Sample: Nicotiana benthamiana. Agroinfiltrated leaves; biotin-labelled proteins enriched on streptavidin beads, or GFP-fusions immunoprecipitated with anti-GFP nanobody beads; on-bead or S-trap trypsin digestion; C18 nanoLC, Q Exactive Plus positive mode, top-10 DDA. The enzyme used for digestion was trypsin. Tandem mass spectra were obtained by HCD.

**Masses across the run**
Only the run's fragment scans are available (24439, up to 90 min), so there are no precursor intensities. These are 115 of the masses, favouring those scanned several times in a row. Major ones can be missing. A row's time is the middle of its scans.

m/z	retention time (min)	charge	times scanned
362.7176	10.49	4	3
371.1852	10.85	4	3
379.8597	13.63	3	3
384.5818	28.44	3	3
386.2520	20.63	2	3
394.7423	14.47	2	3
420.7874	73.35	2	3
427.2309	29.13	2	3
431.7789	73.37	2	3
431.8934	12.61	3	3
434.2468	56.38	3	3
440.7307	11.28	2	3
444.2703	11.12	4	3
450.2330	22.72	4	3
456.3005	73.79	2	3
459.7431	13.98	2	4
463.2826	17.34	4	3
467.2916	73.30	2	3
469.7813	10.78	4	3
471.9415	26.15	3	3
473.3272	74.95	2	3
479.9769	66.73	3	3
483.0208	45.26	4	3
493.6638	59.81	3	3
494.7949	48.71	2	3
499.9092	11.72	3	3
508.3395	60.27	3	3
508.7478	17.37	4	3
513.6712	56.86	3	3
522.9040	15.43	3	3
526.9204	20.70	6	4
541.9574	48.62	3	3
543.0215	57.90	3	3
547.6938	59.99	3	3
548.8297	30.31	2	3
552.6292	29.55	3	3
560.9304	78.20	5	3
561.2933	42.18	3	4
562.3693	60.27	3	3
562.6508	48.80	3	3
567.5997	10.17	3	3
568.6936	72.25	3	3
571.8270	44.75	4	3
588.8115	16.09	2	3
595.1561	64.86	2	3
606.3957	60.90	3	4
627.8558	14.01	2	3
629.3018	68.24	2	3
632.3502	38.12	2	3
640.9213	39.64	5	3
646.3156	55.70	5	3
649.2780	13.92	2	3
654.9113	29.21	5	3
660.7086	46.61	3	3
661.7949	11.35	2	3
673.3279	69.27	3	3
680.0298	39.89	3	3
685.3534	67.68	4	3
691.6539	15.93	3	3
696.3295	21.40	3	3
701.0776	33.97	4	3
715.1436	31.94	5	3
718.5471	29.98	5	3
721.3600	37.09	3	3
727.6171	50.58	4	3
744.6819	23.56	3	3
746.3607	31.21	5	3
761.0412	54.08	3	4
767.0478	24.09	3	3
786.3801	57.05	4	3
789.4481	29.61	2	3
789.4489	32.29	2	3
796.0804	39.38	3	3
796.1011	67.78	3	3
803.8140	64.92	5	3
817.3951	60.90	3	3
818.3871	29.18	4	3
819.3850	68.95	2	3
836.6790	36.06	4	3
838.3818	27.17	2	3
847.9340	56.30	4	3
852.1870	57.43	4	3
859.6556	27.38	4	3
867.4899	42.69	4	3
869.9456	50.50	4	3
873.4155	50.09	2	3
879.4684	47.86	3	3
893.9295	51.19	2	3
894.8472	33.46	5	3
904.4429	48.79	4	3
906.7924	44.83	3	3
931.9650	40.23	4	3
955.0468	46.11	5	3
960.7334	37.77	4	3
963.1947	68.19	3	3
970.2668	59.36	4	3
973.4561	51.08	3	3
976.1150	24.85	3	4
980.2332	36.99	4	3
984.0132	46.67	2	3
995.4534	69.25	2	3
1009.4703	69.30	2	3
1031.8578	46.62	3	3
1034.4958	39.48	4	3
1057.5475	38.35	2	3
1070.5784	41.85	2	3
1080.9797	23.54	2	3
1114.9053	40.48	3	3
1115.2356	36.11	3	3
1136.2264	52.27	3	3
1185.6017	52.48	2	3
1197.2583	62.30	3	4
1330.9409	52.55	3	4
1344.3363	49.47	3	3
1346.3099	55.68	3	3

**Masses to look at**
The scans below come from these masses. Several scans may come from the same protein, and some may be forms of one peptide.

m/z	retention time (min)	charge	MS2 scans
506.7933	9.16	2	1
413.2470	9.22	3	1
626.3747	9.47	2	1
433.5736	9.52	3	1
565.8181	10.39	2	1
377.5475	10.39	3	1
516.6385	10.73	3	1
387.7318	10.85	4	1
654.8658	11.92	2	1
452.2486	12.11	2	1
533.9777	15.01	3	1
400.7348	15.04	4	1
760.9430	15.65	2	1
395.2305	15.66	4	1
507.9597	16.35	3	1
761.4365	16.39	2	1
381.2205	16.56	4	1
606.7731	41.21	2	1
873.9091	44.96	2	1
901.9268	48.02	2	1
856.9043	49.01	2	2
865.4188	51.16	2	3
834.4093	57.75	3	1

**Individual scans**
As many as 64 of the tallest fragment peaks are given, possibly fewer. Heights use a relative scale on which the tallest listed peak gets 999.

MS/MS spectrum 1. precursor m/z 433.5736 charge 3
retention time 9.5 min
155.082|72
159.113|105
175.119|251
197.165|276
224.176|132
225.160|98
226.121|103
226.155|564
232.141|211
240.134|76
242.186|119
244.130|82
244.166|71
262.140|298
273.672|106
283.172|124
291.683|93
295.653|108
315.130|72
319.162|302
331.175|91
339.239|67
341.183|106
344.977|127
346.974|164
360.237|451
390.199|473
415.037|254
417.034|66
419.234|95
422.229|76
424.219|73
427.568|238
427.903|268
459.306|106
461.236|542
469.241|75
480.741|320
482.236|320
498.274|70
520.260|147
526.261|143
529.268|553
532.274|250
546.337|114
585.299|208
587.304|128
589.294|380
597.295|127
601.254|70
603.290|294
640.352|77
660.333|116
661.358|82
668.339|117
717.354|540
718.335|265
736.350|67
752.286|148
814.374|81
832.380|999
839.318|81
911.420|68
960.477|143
Peak assignments: 224.176 b2-H2O; 225.160 b2-NH3; 226.155 PK internal; 242.186 b2; 244.130 y2-H2O; 262.140 y2; 283.172 b5-NH3^2; 291.683 b5^2; 315.130 AAGD internal; 319.162 y3; 339.239 b3; 341.183 PKD internal; 390.199 y4; 427.568 p-H2O^3; 427.903 p-NH3^3; 461.236 y5; 469.241 PKDGA internal; 480.741 y11^2; 520.260 y12-H2O^2; 526.261 PKDGAG internal; 529.268 y12^2; 532.274 y6; 589.294 y7; 660.333 y8; 717.354 y9; 814.374 y10-H2O; 832.380 y10; 960.477 y11
Best hit: KLPKDGAGAAAGDK
Reliability: 0.90
Next best: KLPKDGGAAAAGDK [0.05]
The evidence is split between these peptides.

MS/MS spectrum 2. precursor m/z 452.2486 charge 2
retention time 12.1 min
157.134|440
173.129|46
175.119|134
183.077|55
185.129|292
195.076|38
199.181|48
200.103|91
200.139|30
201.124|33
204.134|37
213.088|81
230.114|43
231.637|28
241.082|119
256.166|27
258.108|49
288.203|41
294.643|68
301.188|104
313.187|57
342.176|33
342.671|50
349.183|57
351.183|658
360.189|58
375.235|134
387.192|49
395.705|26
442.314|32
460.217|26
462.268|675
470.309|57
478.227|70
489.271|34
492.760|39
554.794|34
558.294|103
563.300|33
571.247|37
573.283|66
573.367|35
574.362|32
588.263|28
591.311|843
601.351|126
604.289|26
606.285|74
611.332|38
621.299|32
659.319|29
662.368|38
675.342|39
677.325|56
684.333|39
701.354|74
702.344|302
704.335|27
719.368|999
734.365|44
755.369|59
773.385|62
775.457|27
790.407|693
Peak assignments: 157.134 a2; 185.129 b2; 200.103 AQ internal; 230.114 QE-CO internal; 231.637 y4^2; 258.108 QE internal; 288.203 y2; 313.187 b3; 351.183 y6-H2O^2; 360.189 y6^2; 375.235 y3; 387.192 y7-NH3^2; 395.705 y7^2; 460.217 ESSR internal; 462.268 y4; 591.311 y5; 701.354 y6-H2O; 702.344 y6-NH3; 719.368 y6; 755.369 b7-NH3; 773.385 y7-NH3; 790.407 y7
Best hit: LAQESSRL
Reliability: 0.99

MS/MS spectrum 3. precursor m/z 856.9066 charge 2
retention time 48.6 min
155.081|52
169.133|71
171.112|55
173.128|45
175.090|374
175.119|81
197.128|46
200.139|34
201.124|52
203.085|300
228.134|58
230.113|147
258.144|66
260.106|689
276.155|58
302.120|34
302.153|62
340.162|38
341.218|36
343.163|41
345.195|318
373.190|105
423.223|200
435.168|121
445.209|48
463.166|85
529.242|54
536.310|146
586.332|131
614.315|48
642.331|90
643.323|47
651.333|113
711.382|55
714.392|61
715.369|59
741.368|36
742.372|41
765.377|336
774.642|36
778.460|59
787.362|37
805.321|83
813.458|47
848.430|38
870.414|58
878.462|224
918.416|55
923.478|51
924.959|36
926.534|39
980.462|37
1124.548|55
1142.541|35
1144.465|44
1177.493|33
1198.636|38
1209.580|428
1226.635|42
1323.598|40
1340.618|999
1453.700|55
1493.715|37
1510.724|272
Peak assignments: 171.112 GI internal; 175.090 a2; 200.139 IN-CO internal; 203.085 b2; 228.134 IN internal; 258.144 y2-H2O; 260.106 b3; 276.155 y2; 302.153 MGI internal; 343.163 IND internal; 345.195 a4; 373.190 b4; 423.223 y3; 445.209 N(-nh3)SFI internal; 463.166 MN(-nh3)SF internal; 536.310 y4; 651.333 y5; 765.377 y6; 878.462 y7; 1177.493 b11; 1209.580 y10; 1323.598 y11-NH3; 1340.618 y11; 1453.700 y12; 1510.724 y13
Best hit: AMGIMN(-nh3)SFINDIFEK
Reliability: 0.70
Next best: anything else [0.30]

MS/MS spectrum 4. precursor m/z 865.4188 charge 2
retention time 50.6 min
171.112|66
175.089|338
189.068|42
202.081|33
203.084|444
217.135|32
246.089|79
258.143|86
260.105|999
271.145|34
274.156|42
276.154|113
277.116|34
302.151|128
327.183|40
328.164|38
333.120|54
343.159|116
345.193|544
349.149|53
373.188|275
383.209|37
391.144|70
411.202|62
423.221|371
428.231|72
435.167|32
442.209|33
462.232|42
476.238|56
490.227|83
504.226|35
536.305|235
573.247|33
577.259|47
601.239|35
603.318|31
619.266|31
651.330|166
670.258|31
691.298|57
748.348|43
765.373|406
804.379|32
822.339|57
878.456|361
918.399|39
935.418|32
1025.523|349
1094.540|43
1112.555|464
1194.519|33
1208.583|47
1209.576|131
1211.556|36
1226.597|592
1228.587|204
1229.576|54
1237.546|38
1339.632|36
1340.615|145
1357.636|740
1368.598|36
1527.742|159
Peak assignments: 171.112 GI internal; 175.089 a2; 189.068 MG internal; 202.081 NS internal; 203.084 b2; 246.089 MN internal; 258.143 y2-H2O; 260.105 b3; 276.154 y2; 277.116 FE internal; 302.151 MGI internal; 333.120 MNS internal; 343.159 IND internal; 345.193 a4; 349.149 NSF internal; 373.188 b4; 423.221 y3; 462.232 NSFI internal; 490.227 FIND internal; 504.226 b5; 536.305 y4; 601.239 b6-NH3; 651.330 y5; 748.348 y6-NH3; 765.373 y6; 878.456 y7; 1025.523 y8; 1094.540 y9-H2O; 1112.555 y9; 1194.519 b11; 1208.583 y10-H2O; 1209.576 y10-NH3; 1226.597 y10; 1339.632 y11-H2O; 1340.615 y11-NH3; 1357.636 y11; 1527.742 y13
Best hit: AMGIMNSFINDIFEK
Reliability: 0.99

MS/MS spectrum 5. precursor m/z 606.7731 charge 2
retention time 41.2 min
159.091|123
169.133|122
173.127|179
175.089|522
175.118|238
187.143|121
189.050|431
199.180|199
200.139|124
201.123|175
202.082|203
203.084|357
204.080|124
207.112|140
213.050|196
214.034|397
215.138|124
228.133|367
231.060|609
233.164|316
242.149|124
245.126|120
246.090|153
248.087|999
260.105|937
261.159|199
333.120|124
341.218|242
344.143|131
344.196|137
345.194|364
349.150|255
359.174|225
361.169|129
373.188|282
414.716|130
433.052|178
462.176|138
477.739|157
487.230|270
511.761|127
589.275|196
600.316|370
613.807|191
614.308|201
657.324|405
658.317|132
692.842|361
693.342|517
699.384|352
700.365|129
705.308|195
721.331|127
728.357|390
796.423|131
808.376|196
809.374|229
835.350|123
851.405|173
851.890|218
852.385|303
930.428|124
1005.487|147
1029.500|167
Relative to scan 4, this peptide measures about 517.29 Da lighter. Shared peaks include scan 4's b2, b3 and b4. Shifted by that mass: that scan's y6 to 248.087 (y2 here), y7 to 361.169 (y3 here).
Peak assignments: 175.089 a2; 203.084 b2; 231.060 y2-NH3; 248.087 y2; 260.105 b3; 333.120 MNS internal; 344.143 y3-NH3; 345.194 a4; 349.150 NSF internal; 359.174 IMN internal; 361.169 y3; 373.188 b4; 705.308 b7; 835.350 b8-NH3; 852.385 b8
Best hit: AMGIMNSFIND
Reliability: 0.99

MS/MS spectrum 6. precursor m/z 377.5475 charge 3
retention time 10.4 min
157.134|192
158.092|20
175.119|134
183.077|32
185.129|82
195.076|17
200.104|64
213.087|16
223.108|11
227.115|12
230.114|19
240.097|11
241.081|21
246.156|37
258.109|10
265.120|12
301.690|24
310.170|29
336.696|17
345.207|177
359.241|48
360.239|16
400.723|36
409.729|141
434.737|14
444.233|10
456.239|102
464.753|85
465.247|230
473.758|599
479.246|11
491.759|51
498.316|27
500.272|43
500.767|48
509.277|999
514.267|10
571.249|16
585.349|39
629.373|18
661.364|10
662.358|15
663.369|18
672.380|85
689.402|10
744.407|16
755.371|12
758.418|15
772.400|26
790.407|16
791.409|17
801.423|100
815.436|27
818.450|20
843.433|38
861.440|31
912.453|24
Relative to scan 2, this peptide measures about 227.14 Da heavier. Shared peaks include that scan's b2. Shifted by that mass, divided by the ion's charge: that scan's y4 to 689.402 (y6 here), y4^2 to 345.207 (y6^2 here), y5 to 818.450 (y7 here), y6^2 to 473.758 (y8^2 here), y7^2 to 509.277 (y9^2 here).
Peak assignments: 157.134 a2; 158.092 y1-NH3; 175.119 y1; 185.129 b2; 200.104 AQ internal; 230.114 QE-CO internal; 240.097 QE-H2O internal; 246.156 y2; 258.109 QE internal; 301.690 y5^2; 336.696 y6-NH3^2; 345.207 y6^2; 359.241 y3; 400.723 y7-H2O^2; 409.729 y7^2; 464.753 y8-H2O^2; 465.247 y8-NH3^2; 473.758 y8^2; 498.316 y4-NH3; 500.272 y9-H2O^2; 500.767 y9-NH3^2; 509.277 y9^2; 585.349 y5-NH3; 672.380 y6-NH3; 689.402 y6; 755.371 b7-NH3; 772.400 b7; 801.423 y7-NH3; 818.450 y7
Best hit: LAQESSRLAR
Reliability: 0.99

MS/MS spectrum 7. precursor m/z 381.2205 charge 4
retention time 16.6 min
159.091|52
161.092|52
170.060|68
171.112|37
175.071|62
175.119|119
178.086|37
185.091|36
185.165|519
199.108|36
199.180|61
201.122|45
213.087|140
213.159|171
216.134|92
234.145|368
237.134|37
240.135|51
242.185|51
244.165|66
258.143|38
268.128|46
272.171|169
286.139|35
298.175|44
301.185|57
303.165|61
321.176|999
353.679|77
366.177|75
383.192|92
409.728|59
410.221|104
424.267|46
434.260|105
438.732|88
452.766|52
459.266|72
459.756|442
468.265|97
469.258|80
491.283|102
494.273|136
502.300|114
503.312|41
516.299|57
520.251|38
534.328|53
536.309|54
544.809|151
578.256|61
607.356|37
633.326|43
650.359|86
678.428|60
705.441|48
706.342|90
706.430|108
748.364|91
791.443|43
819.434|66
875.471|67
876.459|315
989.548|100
Peak assignments: 161.092 y3^2; 171.112 IG internal; 175.071 SS internal; 185.091 PD-CO internal; 185.165 a2; 201.122 IS internal; 213.087 PD internal; 213.159 b2; 216.134 y2-H2O; 234.145 y2; 237.134 VH internal; 242.185 LK internal; 258.143 KQ(deam) internal; 286.139 DIG internal; 303.165 y3-H2O; 321.176 y3; 366.177 Q(deam)VH internal; 383.192 PDIG internal; 434.260 y4; 459.756 b8^2; 491.283 y5; 494.273 KQ(deam)VH internal; 516.299 b9^2; 544.809 b10^2; 678.428 a6; 706.430 b6
Best hit: VLKQ(deam)VHPDIGISSK
Reliability: 0.90

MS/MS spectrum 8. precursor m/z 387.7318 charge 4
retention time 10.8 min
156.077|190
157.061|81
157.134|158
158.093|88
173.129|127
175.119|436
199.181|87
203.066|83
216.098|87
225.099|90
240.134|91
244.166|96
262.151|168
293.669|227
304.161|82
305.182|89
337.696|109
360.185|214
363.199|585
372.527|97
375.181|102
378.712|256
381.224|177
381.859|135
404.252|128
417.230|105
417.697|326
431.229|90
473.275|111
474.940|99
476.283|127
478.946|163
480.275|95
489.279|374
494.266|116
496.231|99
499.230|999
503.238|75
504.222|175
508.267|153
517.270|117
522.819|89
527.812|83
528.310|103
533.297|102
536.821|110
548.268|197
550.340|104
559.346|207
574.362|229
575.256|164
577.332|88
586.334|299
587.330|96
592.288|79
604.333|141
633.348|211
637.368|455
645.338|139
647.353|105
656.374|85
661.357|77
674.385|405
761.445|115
Peak assignments: 157.134 a2; 158.093 y1-NH3; 175.119 y1; 262.151 y2; 337.696 y6^2; 363.199 y3; 476.283 y4; 478.946 y12^3; 522.819 y9^2; 527.812 b9-H2O^2; 528.310 b9-NH3^2; 536.821 b9^2; 577.332 y5; 656.374 y6-H2O; 674.385 y6
Best hit: LARYNKKPTITSR
Reliability: 0.99

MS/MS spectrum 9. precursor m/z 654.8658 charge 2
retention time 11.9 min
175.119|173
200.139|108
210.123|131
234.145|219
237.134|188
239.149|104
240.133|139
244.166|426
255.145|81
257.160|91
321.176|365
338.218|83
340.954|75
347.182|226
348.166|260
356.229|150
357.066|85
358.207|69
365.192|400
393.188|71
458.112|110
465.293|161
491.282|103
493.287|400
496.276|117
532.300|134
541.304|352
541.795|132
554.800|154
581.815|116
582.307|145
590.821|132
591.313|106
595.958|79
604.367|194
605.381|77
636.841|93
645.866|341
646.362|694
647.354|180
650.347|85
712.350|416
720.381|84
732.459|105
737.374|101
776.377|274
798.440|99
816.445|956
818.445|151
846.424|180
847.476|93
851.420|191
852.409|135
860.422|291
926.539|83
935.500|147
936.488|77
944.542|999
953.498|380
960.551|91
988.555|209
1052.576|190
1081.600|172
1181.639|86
Compared with scan 7, the neutral mass is about 213.14 Da lighter. Recurring here: scan 7's y2, y3 and y5. Moved by the same mass: that scan's b6 to 493.287 (b4 here).
Peak assignments: 234.145 y2; 237.134 VH internal; 239.149 b2-H2O; 240.133 b2-NH3; 257.160 b2; 321.176 y3; 338.218 b3-H2O; 356.229 b3; 365.192 QVH internal; 465.293 a4; 491.282 y5; 493.287 b4; 496.276 PDIGI internal; 581.815 b11^2; 582.307 y11-NH3^2; 590.821 y11^2; 604.367 y6; 645.866 p-H2O^2; 798.440 y8-H2O; 816.445 y8; 818.445 b7; 935.500 y9-H2O; 936.488 y9-NH3; 953.498 y9; 988.555 b9; 1052.576 y10
Best hit: KQVHPDIGISSK
Reliability: 0.99

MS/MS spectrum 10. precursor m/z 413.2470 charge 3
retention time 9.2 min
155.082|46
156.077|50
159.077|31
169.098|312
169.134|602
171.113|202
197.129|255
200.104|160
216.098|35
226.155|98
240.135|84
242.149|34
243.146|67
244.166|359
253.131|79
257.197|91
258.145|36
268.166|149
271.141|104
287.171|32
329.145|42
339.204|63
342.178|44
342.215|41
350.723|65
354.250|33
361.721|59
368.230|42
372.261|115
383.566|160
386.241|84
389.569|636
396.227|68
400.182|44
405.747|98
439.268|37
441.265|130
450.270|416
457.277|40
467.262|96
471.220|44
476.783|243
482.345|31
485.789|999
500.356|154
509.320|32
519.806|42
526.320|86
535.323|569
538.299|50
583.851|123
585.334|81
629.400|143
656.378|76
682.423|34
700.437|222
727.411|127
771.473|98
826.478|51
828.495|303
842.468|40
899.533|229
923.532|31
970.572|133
Peak assignments: 169.098 b2; 169.134 PV-CO internal; 171.113 VA internal; 197.129 PV internal; 200.104 AAG internal; 226.155 y2-H2O; 240.135 EK-H2O internal; 242.149 VAA internal; 244.166 y2; 257.197 KK internal; 258.145 EK internal; 268.166 b3; 271.141 AAGA internal; 329.145 GAAE internal; 339.204 b4; 350.723 y6^2; 354.250 y3-H2O; 372.261 y3; 386.241 y7^2; 389.569 y12^3; 396.227 PVAAG internal; 405.747 y8-H2O^2; 439.268 a6; 441.265 y9-H2O^2; 450.270 y9^2; 457.277 AEKK internal; 467.262 b6; 476.783 y10-H2O^2; 482.345 y4-H2O; 485.789 y10^2; 500.356 y4; 526.320 y11-H2O^2; 535.323 y11^2; 538.299 b7; 583.851 y12^2; 629.400 y5; 682.423 y6-H2O; 700.437 y6; 771.473 y7; 828.495 y8; 899.533 y9; 970.572 y10
Best hit: APVAAGAAEKKPK
Reliability: 0.99

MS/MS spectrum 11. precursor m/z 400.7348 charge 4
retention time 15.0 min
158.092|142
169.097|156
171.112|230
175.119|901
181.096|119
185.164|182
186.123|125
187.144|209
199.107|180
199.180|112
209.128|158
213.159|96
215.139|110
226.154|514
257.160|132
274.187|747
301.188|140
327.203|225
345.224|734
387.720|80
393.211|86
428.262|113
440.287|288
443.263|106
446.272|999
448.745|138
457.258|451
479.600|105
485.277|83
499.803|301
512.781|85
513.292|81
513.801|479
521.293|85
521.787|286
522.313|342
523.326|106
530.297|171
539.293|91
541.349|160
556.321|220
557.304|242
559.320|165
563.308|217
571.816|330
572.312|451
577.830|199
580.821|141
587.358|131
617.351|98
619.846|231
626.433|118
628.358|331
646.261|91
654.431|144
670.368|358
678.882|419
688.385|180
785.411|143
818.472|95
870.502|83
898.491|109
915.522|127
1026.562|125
Peak assignments: 158.092 y1-NH3; 171.112 AV internal; 175.119 y1; 181.096 PT-H2O internal; 187.144 TI-CO internal; 199.107 PT internal; 209.128 b2-NH3; 215.139 TI internal; 226.154 b2; 257.160 y2-NH3; 274.187 y2; 327.203 b3; 345.224 y3; 428.262 y4-H2O; 440.287 b4; 446.272 y4; 448.745 b8-NH3^2; 457.258 b8^2; 513.801 b9^2; 521.293 y9-H2O^2; 521.787 y9-NH3^2; 523.326 b5-H2O; 530.297 y9^2; 556.321 y5-H2O; 557.304 y5-NH3; 571.816 y10-H2O^2; 572.312 y10-NH3^2; 577.830 b10^2; 580.821 y10^2; 619.846 b11-NH3^2; 628.358 b6; 678.882 y12-H2O^2
Best hit: KPTITSREIQTAVR
Reliability: 0.99

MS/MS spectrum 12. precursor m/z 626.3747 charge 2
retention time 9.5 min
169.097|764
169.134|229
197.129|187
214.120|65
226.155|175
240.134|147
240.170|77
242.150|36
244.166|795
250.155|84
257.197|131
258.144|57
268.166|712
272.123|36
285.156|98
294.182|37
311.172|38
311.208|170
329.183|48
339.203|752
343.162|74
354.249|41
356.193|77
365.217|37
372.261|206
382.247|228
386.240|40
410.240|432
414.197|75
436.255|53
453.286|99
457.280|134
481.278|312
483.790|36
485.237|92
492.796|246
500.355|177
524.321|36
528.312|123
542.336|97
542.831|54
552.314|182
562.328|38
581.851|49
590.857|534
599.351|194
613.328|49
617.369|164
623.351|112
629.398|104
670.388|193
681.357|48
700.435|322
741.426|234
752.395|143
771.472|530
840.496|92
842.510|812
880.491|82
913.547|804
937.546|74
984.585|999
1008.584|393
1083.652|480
Peak assignments: no ion series assigned
Best hit: no confident match

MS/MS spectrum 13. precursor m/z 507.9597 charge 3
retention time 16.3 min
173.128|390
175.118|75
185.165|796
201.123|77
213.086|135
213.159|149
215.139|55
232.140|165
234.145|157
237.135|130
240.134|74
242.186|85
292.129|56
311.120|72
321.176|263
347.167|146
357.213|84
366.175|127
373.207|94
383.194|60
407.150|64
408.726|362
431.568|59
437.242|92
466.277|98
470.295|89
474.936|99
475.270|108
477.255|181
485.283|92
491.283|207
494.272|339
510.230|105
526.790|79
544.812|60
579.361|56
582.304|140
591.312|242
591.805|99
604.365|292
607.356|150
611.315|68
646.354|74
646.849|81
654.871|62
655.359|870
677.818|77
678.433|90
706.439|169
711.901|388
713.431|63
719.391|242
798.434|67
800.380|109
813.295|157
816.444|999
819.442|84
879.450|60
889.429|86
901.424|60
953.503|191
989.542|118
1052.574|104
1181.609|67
Same neutral mass as scan 7, in a different charge state and at about the same time. Recurring here: that scan's b2, b10^2, y2, y3 and y5.
Peak assignments: 173.128 IS-CO internal; 185.165 a2; 201.123 IS internal; 213.086 PD internal; 213.159 b2; 234.145 y2; 237.135 VH internal; 242.186 LK internal; 321.176 y3; 357.213 KQ(deam)V internal; 366.175 Q(deam)VH internal; 383.194 PDIG internal; 408.726 y8^2; 437.242 y12^3; 470.295 b4; 474.936 y13^3; 475.270 y13^3 13C; 477.255 y9^2; 491.283 y5; 494.272 KQ(deam)VH internal; 526.790 y10^2; 544.812 b10^2; 582.304 y11-H2O^2; 591.312 y11^2; 604.365 y6; 646.354 y12-H2O^2; 646.849 y12-NH3^2; 655.359 y12^2; 711.901 y13^2; 719.391 y7; 798.434 y8-H2O; 816.444 y8; 953.503 y9; 1052.574 y10; 1181.609 y11
Best hit: VLKQ(deam)VHPDIGISSK
Reliability: 0.99

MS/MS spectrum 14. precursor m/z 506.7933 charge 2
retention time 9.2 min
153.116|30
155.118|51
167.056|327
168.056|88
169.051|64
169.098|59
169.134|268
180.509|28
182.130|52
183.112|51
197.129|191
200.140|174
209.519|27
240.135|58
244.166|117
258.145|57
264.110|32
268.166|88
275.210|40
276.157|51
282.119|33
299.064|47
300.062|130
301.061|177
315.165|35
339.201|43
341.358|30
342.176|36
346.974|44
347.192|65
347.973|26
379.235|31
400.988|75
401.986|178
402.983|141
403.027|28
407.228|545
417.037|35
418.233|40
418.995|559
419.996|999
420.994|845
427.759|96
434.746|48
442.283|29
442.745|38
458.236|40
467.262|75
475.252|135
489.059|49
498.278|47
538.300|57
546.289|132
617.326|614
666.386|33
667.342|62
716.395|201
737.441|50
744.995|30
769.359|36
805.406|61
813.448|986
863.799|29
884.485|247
Peak assignments: 182.130 b2-H2O; 183.112 b2-NH3; 200.140 b2; 258.145 y2-H2O; 268.166 APV internal; 276.157 y2; 339.201 APVA internal; 347.192 y3; 379.235 b4-NH3; 407.228 y9^2; 418.233 y4; 442.745 y10^2; 467.262 PVAAGA internal; 475.252 y5; 498.278 p-NH3^2; 546.289 y6; 617.326 y7; 716.395 y8; 813.448 y9; 884.485 y10
Best hit: KAPVAAGAAEK
Reliability: 0.99

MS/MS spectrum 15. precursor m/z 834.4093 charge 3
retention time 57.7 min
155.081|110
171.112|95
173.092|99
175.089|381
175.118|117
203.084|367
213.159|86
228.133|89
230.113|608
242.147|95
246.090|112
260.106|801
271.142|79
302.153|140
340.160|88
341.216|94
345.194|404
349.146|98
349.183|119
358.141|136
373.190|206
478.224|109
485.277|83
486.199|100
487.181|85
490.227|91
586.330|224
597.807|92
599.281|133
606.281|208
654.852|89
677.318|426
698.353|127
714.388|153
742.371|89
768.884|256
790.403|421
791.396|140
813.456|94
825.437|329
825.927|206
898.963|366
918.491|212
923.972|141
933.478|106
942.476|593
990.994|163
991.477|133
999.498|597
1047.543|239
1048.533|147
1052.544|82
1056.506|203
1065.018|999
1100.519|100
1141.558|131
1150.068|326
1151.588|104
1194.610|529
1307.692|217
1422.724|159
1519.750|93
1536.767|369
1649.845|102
Compared with scan 4, the neutral mass is about 771.38 Da heavier. Recurring here: scan 4's b2, b3 and b4. Shifted by that mass: that scan's y2 to 1047.543 (y9 here), y3 to 1194.610 (y10 here), y4 to 1307.692 (y11 here), y5 to 1422.724 (y12 here), y6 to 1536.767 (y13 here).
Peak assignments: 171.112 GI internal; 175.089 a2; 175.118 y1; 203.084 b2; 228.133 IN internal; 246.090 MN internal; 260.106 b3; 302.153 MGI internal; 345.194 a4; 349.183 y3; 373.190 b4; 478.224 y4; 490.227 FIND internal; 597.807 y10^2; 606.281 y5; 677.318 y6; 768.884 y13^2; 790.403 y7; 898.963 y15^2; 918.491 y8; 933.478 y16-H2O^2; 942.476 y16^2; 990.994 y17-NH3^2; 999.498 y17^2; 1047.543 y9; 1056.506 y18-NH3^2; 1065.018 y18^2; 1141.558 y20-NH3^2; 1150.068 y20^2; 1194.610 y10; 1307.692 y11; 1422.724 y12; 1536.767 y13; 1649.845 y14
Best hit: AMGIMNSFINDIFEKLAQESSR
Reliability: 0.99

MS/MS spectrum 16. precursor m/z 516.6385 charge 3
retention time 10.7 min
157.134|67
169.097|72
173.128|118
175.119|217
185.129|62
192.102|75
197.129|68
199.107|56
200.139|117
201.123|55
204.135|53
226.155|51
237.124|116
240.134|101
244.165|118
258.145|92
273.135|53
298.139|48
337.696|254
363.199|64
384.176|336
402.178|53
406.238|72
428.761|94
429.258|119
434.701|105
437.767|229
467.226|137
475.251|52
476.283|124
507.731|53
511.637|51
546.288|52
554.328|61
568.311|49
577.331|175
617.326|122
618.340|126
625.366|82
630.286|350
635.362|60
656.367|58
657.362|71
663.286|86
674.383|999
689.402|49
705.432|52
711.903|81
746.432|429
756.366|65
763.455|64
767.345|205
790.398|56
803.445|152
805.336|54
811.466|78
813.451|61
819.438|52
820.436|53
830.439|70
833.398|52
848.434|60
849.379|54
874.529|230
The same neutral mass as scan 8, in a different charge state and at about the same time. Shared peaks include scan 8's y1, y3, y4, y5, y6 and y6^2.
Peak assignments: 157.134 a2; 175.119 y1; 185.129 b2; 199.107 PT internal; 337.696 y6^2; 363.199 y3; 428.761 b7-H2O^2; 429.258 b7-NH3^2; 437.767 b7^2; 476.283 y4; 577.331 y5; 618.340 b5; 656.367 y6-H2O; 657.362 y6-NH3; 674.383 y6; 746.432 b6; 874.529 b7
Best hit: LARYNKKPTITSR
Reliability: 0.99
Further peaks fit a co-eluting peptide: KPAEKKPAAEKAPVAAGAAEK, charge 4, m/z 516.30; its peaks: 226.155 b2; 475.251 y5; 546.288 y6; 554.328 b5; 617.326 y7; 813.451 y9

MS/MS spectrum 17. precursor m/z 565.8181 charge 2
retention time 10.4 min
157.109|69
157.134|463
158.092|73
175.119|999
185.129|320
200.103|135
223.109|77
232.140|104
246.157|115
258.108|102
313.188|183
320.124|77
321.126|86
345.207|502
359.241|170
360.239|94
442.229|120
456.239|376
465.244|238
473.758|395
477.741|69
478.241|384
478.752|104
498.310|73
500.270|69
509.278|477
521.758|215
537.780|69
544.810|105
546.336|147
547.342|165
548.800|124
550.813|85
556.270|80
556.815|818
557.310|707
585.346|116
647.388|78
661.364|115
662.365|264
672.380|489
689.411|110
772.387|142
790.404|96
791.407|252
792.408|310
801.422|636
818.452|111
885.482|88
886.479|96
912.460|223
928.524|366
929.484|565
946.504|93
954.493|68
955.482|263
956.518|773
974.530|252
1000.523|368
Same neutral mass as scan 6, at another charge and at about the same time. Shared peaks include scan 6's y1, y2, y3, y6, y6^2, y7, y8^2 and y9^2.
Peak assignments: 157.109 y1-H2O; 157.134 a2; 158.092 y1-NH3; 175.119 y1; 185.129 b2; 200.103 AQ internal; 246.157 y2; 258.108 QE internal; 313.188 b3; 345.207 y6^2; 359.241 y3; 442.229 b4; 465.244 y8-NH3^2; 473.758 y8^2; 500.270 y9-H2O^2; 509.278 y9^2; 556.815 p-H2O^2; 557.310 p-NH3^2; 585.346 y5-NH3; 672.380 y6-NH3; 689.411 y6; 801.422 y7-NH3; 818.452 y7; 885.482 b8; 886.479 b8 13C; 928.524 a9; 929.484 y8-NH3; 946.504 y8; 956.518 b9; 1000.523 y9-NH3
Best hit: LAQESSRLAR
Reliability: 0.99

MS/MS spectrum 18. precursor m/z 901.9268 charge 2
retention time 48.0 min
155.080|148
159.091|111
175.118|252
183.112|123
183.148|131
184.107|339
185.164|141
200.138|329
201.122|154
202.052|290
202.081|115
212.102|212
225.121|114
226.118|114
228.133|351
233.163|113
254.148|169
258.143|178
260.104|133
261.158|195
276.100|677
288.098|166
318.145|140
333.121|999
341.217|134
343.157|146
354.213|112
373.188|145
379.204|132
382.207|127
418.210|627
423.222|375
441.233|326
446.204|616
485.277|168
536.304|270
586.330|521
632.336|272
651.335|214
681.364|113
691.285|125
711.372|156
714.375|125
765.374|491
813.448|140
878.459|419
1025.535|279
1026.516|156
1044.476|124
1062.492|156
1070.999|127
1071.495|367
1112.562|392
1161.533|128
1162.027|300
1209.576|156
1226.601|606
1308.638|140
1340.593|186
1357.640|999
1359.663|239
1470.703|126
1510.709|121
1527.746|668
Against scan 4, the neutral mass is about 73.02 Da heavier. Shared peaks include scan 4's y5, y6, y7, y8, y9, y10, y11 and y13. Moved by the same mass: scan 4's b2 to 276.100, b3 to 333.121, b4 to 446.204.
Peak assignments: 200.138 IN-CO internal; 202.081 NS internal; 212.102 b2-CH4SO; 228.133 IN internal; 233.163 FI-CO internal; 258.143 y2-H2O; 261.158 FI internal; 276.100 b2; 318.145 M(ox)GI internal; 333.121 b3; 343.157 IND internal; 382.207 b4-CH4SO; 418.210 a4; 423.222 y3; 446.204 b4; 536.304 y4; 651.335 y5; 691.285 b6; 765.374 y6; 878.459 y7; 1025.535 y8; 1112.562 y9; 1209.576 y10-NH3; 1226.601 y10; 1357.640 y11; 1510.709 y13-NH3; 1527.746 y13
Best hit: (cam)-AM(ox)GIMNSFINDIFEK
Reliability: 0.85
Next best: anything else [0.15]

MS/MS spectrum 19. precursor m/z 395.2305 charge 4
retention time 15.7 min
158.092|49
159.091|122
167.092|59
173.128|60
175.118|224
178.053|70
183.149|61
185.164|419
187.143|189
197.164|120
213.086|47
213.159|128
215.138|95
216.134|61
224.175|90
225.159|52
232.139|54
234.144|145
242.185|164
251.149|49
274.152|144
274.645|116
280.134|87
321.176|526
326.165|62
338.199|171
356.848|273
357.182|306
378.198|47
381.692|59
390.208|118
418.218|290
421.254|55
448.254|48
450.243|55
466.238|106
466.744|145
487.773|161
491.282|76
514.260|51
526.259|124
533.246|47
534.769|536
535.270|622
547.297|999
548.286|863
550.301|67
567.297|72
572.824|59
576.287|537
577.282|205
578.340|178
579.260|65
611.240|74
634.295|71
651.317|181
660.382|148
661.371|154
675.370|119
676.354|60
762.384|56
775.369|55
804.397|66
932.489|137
Peak assignments: 185.164 a2; 213.159 b2; 216.134 y2-H2O; 234.144 y2; 321.176 y3; 421.254 b7-H2O^2; 487.773 b8^2; 491.282 y5; 572.824 b10^2
Best hit: VLKQVH(cam)PDIGISSK
Reliability: 0.20
Next best: VLK(cam)QVHPDIGISSK [0.10]; anything else [0.70]
The doubt is over which residue is modified.

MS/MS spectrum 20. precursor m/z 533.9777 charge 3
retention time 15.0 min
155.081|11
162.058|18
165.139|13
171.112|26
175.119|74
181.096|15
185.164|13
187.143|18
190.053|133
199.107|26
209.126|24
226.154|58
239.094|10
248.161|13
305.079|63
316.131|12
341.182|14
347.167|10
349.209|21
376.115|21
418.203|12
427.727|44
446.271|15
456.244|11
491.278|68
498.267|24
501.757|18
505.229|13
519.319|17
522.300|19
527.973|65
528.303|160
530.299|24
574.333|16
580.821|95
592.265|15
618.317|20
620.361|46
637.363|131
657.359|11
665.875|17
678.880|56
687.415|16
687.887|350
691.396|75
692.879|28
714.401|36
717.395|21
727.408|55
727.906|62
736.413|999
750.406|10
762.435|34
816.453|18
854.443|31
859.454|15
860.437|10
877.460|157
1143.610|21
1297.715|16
The same neutral mass as scan 11, at another charge and at about the same time. Shared peaks include that scan's b2, y1, y4, y9^2 and y10^2.
Peak assignments: 171.112 AV internal; 175.119 y1; 181.096 PT-H2O internal; 199.107 PT internal; 209.126 b2-NH3; 226.154 b2; 446.271 y4; 491.278 y13^3; 527.973 p-H2O^3; 528.303 p-NH3^3; 530.299 y9^2; 574.333 y5; 580.821 y10^2; 637.363 y11^2; 678.880 y12-H2O^2; 687.415 y6; 687.887 y12^2; 727.408 y13-H2O^2; 727.906 y13-NH3^2; 736.413 y13^2; 816.453 y7; 1143.610 y10-NH3
Best hit: KPTITSREIQTAVR
Reliability: 0.99

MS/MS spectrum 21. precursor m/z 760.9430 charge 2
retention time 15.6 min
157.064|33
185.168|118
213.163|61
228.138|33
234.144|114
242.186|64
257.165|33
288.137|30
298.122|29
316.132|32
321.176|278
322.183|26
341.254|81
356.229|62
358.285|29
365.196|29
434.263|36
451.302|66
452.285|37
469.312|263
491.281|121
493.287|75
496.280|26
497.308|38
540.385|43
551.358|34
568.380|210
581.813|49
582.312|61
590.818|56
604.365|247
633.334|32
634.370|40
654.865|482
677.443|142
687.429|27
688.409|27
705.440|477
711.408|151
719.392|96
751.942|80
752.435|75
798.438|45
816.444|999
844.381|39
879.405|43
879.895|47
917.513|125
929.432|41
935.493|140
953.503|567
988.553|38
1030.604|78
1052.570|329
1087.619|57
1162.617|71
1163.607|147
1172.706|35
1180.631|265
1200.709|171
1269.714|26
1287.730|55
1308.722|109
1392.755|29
Compared with scan 7, this peptide measures about 0.98 Da lighter. The peaks in common include that scan's y2, y3, y4 and y5. Moved by the same mass: that scan's b6 to 705.440.
Peak assignments: 234.144 y2; 242.186 LK internal; 321.176 y3; 341.254 b3; 356.229 KQV internal; 434.263 y4; 451.302 b4-H2O; 452.285 b4-NH3; 469.312 b4; 491.281 y5; 493.287 KQVH internal; 540.385 a5; 551.358 b5-NH3; 568.380 b5; 581.813 y11-H2O^2; 582.312 y11-H2O^2 13C; 590.818 y11^2; 604.365 y6; 654.865 y12^2; 677.443 a6; 687.429 b6-H2O; 688.409 b6-NH3; 705.440 b6; 711.408 y13^2; 719.392 y7; 751.942 p-H2O^2; 752.435 p-NH3^2; 798.438 y8-H2O; 816.444 y8; 917.513 b8; 935.493 y9-H2O; 953.503 y9; 1030.604 b9; 1052.570 y10; 1087.619 b10; 1162.617 y11-H2O; 1163.607 y11-NH3; 1172.706 a11; 1180.631 y11; 1200.709 b11; 1287.730 b12; 1308.722 y12
Best hit: VLKQVHPDIGISSK
Reliability: 0.99

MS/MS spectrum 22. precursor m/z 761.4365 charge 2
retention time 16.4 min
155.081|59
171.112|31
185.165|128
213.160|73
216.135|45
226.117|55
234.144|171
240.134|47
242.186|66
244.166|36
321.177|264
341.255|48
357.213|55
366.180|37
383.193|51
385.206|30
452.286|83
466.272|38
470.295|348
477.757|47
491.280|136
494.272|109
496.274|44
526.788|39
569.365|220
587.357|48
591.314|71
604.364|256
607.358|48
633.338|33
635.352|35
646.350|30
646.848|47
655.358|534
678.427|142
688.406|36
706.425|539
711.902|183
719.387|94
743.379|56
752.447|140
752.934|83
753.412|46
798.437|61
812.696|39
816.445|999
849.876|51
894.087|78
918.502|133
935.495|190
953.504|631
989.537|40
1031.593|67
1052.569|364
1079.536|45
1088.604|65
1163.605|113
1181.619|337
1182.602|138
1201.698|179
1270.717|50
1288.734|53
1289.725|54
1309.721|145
Same neutral mass as scan 13, in a different charge state and at about the same time. The peaks in common include scan 13's y8, y9, y10, y10^2, y11, y11^2, y12^2 and y13^2.
Peak assignments: 171.112 IG internal; 185.165 a2; 213.160 b2; 216.135 y2-H2O; 234.144 y2; 242.186 LK internal; 321.177 y3; 341.255 b3; 357.213 KQ(deam)V internal; 366.180 Q(deam)VH internal; 383.193 PDIG internal; 452.286 b4-H2O; 470.295 b4; 491.280 y5; 494.272 KQ(deam)VH internal; 496.274 PDIGI internal; 526.788 y10^2; 569.365 b5; 591.314 y11^2; 604.364 y6; 646.350 y12-H2O^2; 646.848 y12-NH3^2; 655.358 y12^2; 678.427 a6; 688.406 b6-H2O; 706.425 b6; 711.902 y13^2; 719.387 y7; 752.934 p-NH3^2; 798.437 y8-H2O; 816.445 y8; 918.502 b8; 935.495 y9-H2O; 953.504 y9; 1031.593 b9; 1052.569 y10; 1088.604 b10; 1163.605 y11-H2O; 1181.619 y11; 1201.698 b11; 1270.717 b12-H2O; 1288.734 b12; 1309.721 y12
Best hit: VLKQ(deam)VHPDIGISSK
Reliability: 0.99

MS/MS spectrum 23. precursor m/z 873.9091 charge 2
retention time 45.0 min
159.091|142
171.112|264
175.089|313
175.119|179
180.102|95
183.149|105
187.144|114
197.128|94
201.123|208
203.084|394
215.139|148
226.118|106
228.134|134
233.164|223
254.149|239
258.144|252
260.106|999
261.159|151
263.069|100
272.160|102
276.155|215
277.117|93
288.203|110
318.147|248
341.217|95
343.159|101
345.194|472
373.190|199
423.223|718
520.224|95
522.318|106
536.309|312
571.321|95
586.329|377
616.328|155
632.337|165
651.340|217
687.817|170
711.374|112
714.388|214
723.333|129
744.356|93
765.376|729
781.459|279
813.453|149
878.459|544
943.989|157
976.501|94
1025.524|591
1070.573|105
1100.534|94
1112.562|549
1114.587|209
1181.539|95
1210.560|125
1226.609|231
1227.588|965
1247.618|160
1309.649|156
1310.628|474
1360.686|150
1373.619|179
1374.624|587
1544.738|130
Against scan 18, this peptide measures about 56.04 Da lighter. Recurring here: scan 18's y3, y4, y5, y6, y7, y8 and y9.
Peak assignments: 171.112 GI internal; 175.089 a2; 203.084 b2; 228.134 IN internal; 233.164 FI-CO internal; 258.144 y2-H2O; 260.106 b3; 261.159 FI internal; 263.069 M(ox)N(deam) internal; 276.155 y2; 277.117 FE internal; 318.147 GIM(ox) internal; 343.159 IND internal; 345.194 a4; 373.190 b4; 423.223 y3; 520.224 b5; 536.309 y4; 651.340 y5; 687.817 y11^2; 744.356 y12^2; 765.376 y6; 878.459 y7; 1025.524 y8; 1112.562 y9; 1210.560 y10-NH3; 1227.588 y10; 1310.628 y11-CH4SO; 1374.624 y11; 1544.738 y13
Best hit: AMGIM(ox)N(deam)SFINDIFEK
Reliability: 0.99

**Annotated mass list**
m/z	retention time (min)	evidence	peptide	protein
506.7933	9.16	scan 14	KAPVAAGAAEK	H2b
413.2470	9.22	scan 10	APVAAGAAEKKPK	H2b
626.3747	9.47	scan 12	not assigned	-
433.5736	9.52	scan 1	KLPKDGAGAAAGDK	H2b
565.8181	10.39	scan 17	LAQESSRLAR	H2b
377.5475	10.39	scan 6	LAQESSRLAR	H2b
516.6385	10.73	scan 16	LARYNKKPTITSR	H2b
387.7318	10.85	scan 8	LARYNKKPTITSR	H2b
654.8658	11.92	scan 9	KQVHPDIGISSK	H2b
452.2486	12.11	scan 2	LAQESSRL	H2b
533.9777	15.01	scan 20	KPTITSREIQTAVR	H2b
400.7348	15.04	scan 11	KPTITSREIQTAVR	H2b
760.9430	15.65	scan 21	VLKQVHPDIGISSK	H2b
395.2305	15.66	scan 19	VLKQVH(cam)PDIGISSK (only a guess)	H2b, if the peptide is right
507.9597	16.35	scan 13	VLKQ(deam)VHPDIGISSK	H2b
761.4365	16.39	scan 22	VLKQ(deam)VHPDIGISSK	H2b
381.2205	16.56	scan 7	VLKQ(deam)VHPDIGISSK	H2b
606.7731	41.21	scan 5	AMGIMNSFIND	H2b
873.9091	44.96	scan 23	AMGIM(ox)N(deam)SFINDIFEK	H2b
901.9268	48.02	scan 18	(cam)-AM(ox)GIMNSFINDIFEK	H2b
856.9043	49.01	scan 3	AMGIMN(-nh3)SFINDIFEK (uncertain)	H2b, if the peptide is right
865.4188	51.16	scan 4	AMGIMNSFINDIFEK	H2b
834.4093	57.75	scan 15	AMGIMNSFINDIFEKLAQESSR	H2b

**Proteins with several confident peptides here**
- Scans 1, 2, 4, 5, 6, 7, 8, 9, 10, 11, 13, 14, 15, 16, 17, 18, 20, 21, 22 and 23: 12 peptides of Histone H2B (H2b, A2IBL2, Nicotiana benthamiana). These scans cover residues 18-31, 35-48 and 67-122 of its 147 residues. Scans 3 and 19 may belong here too.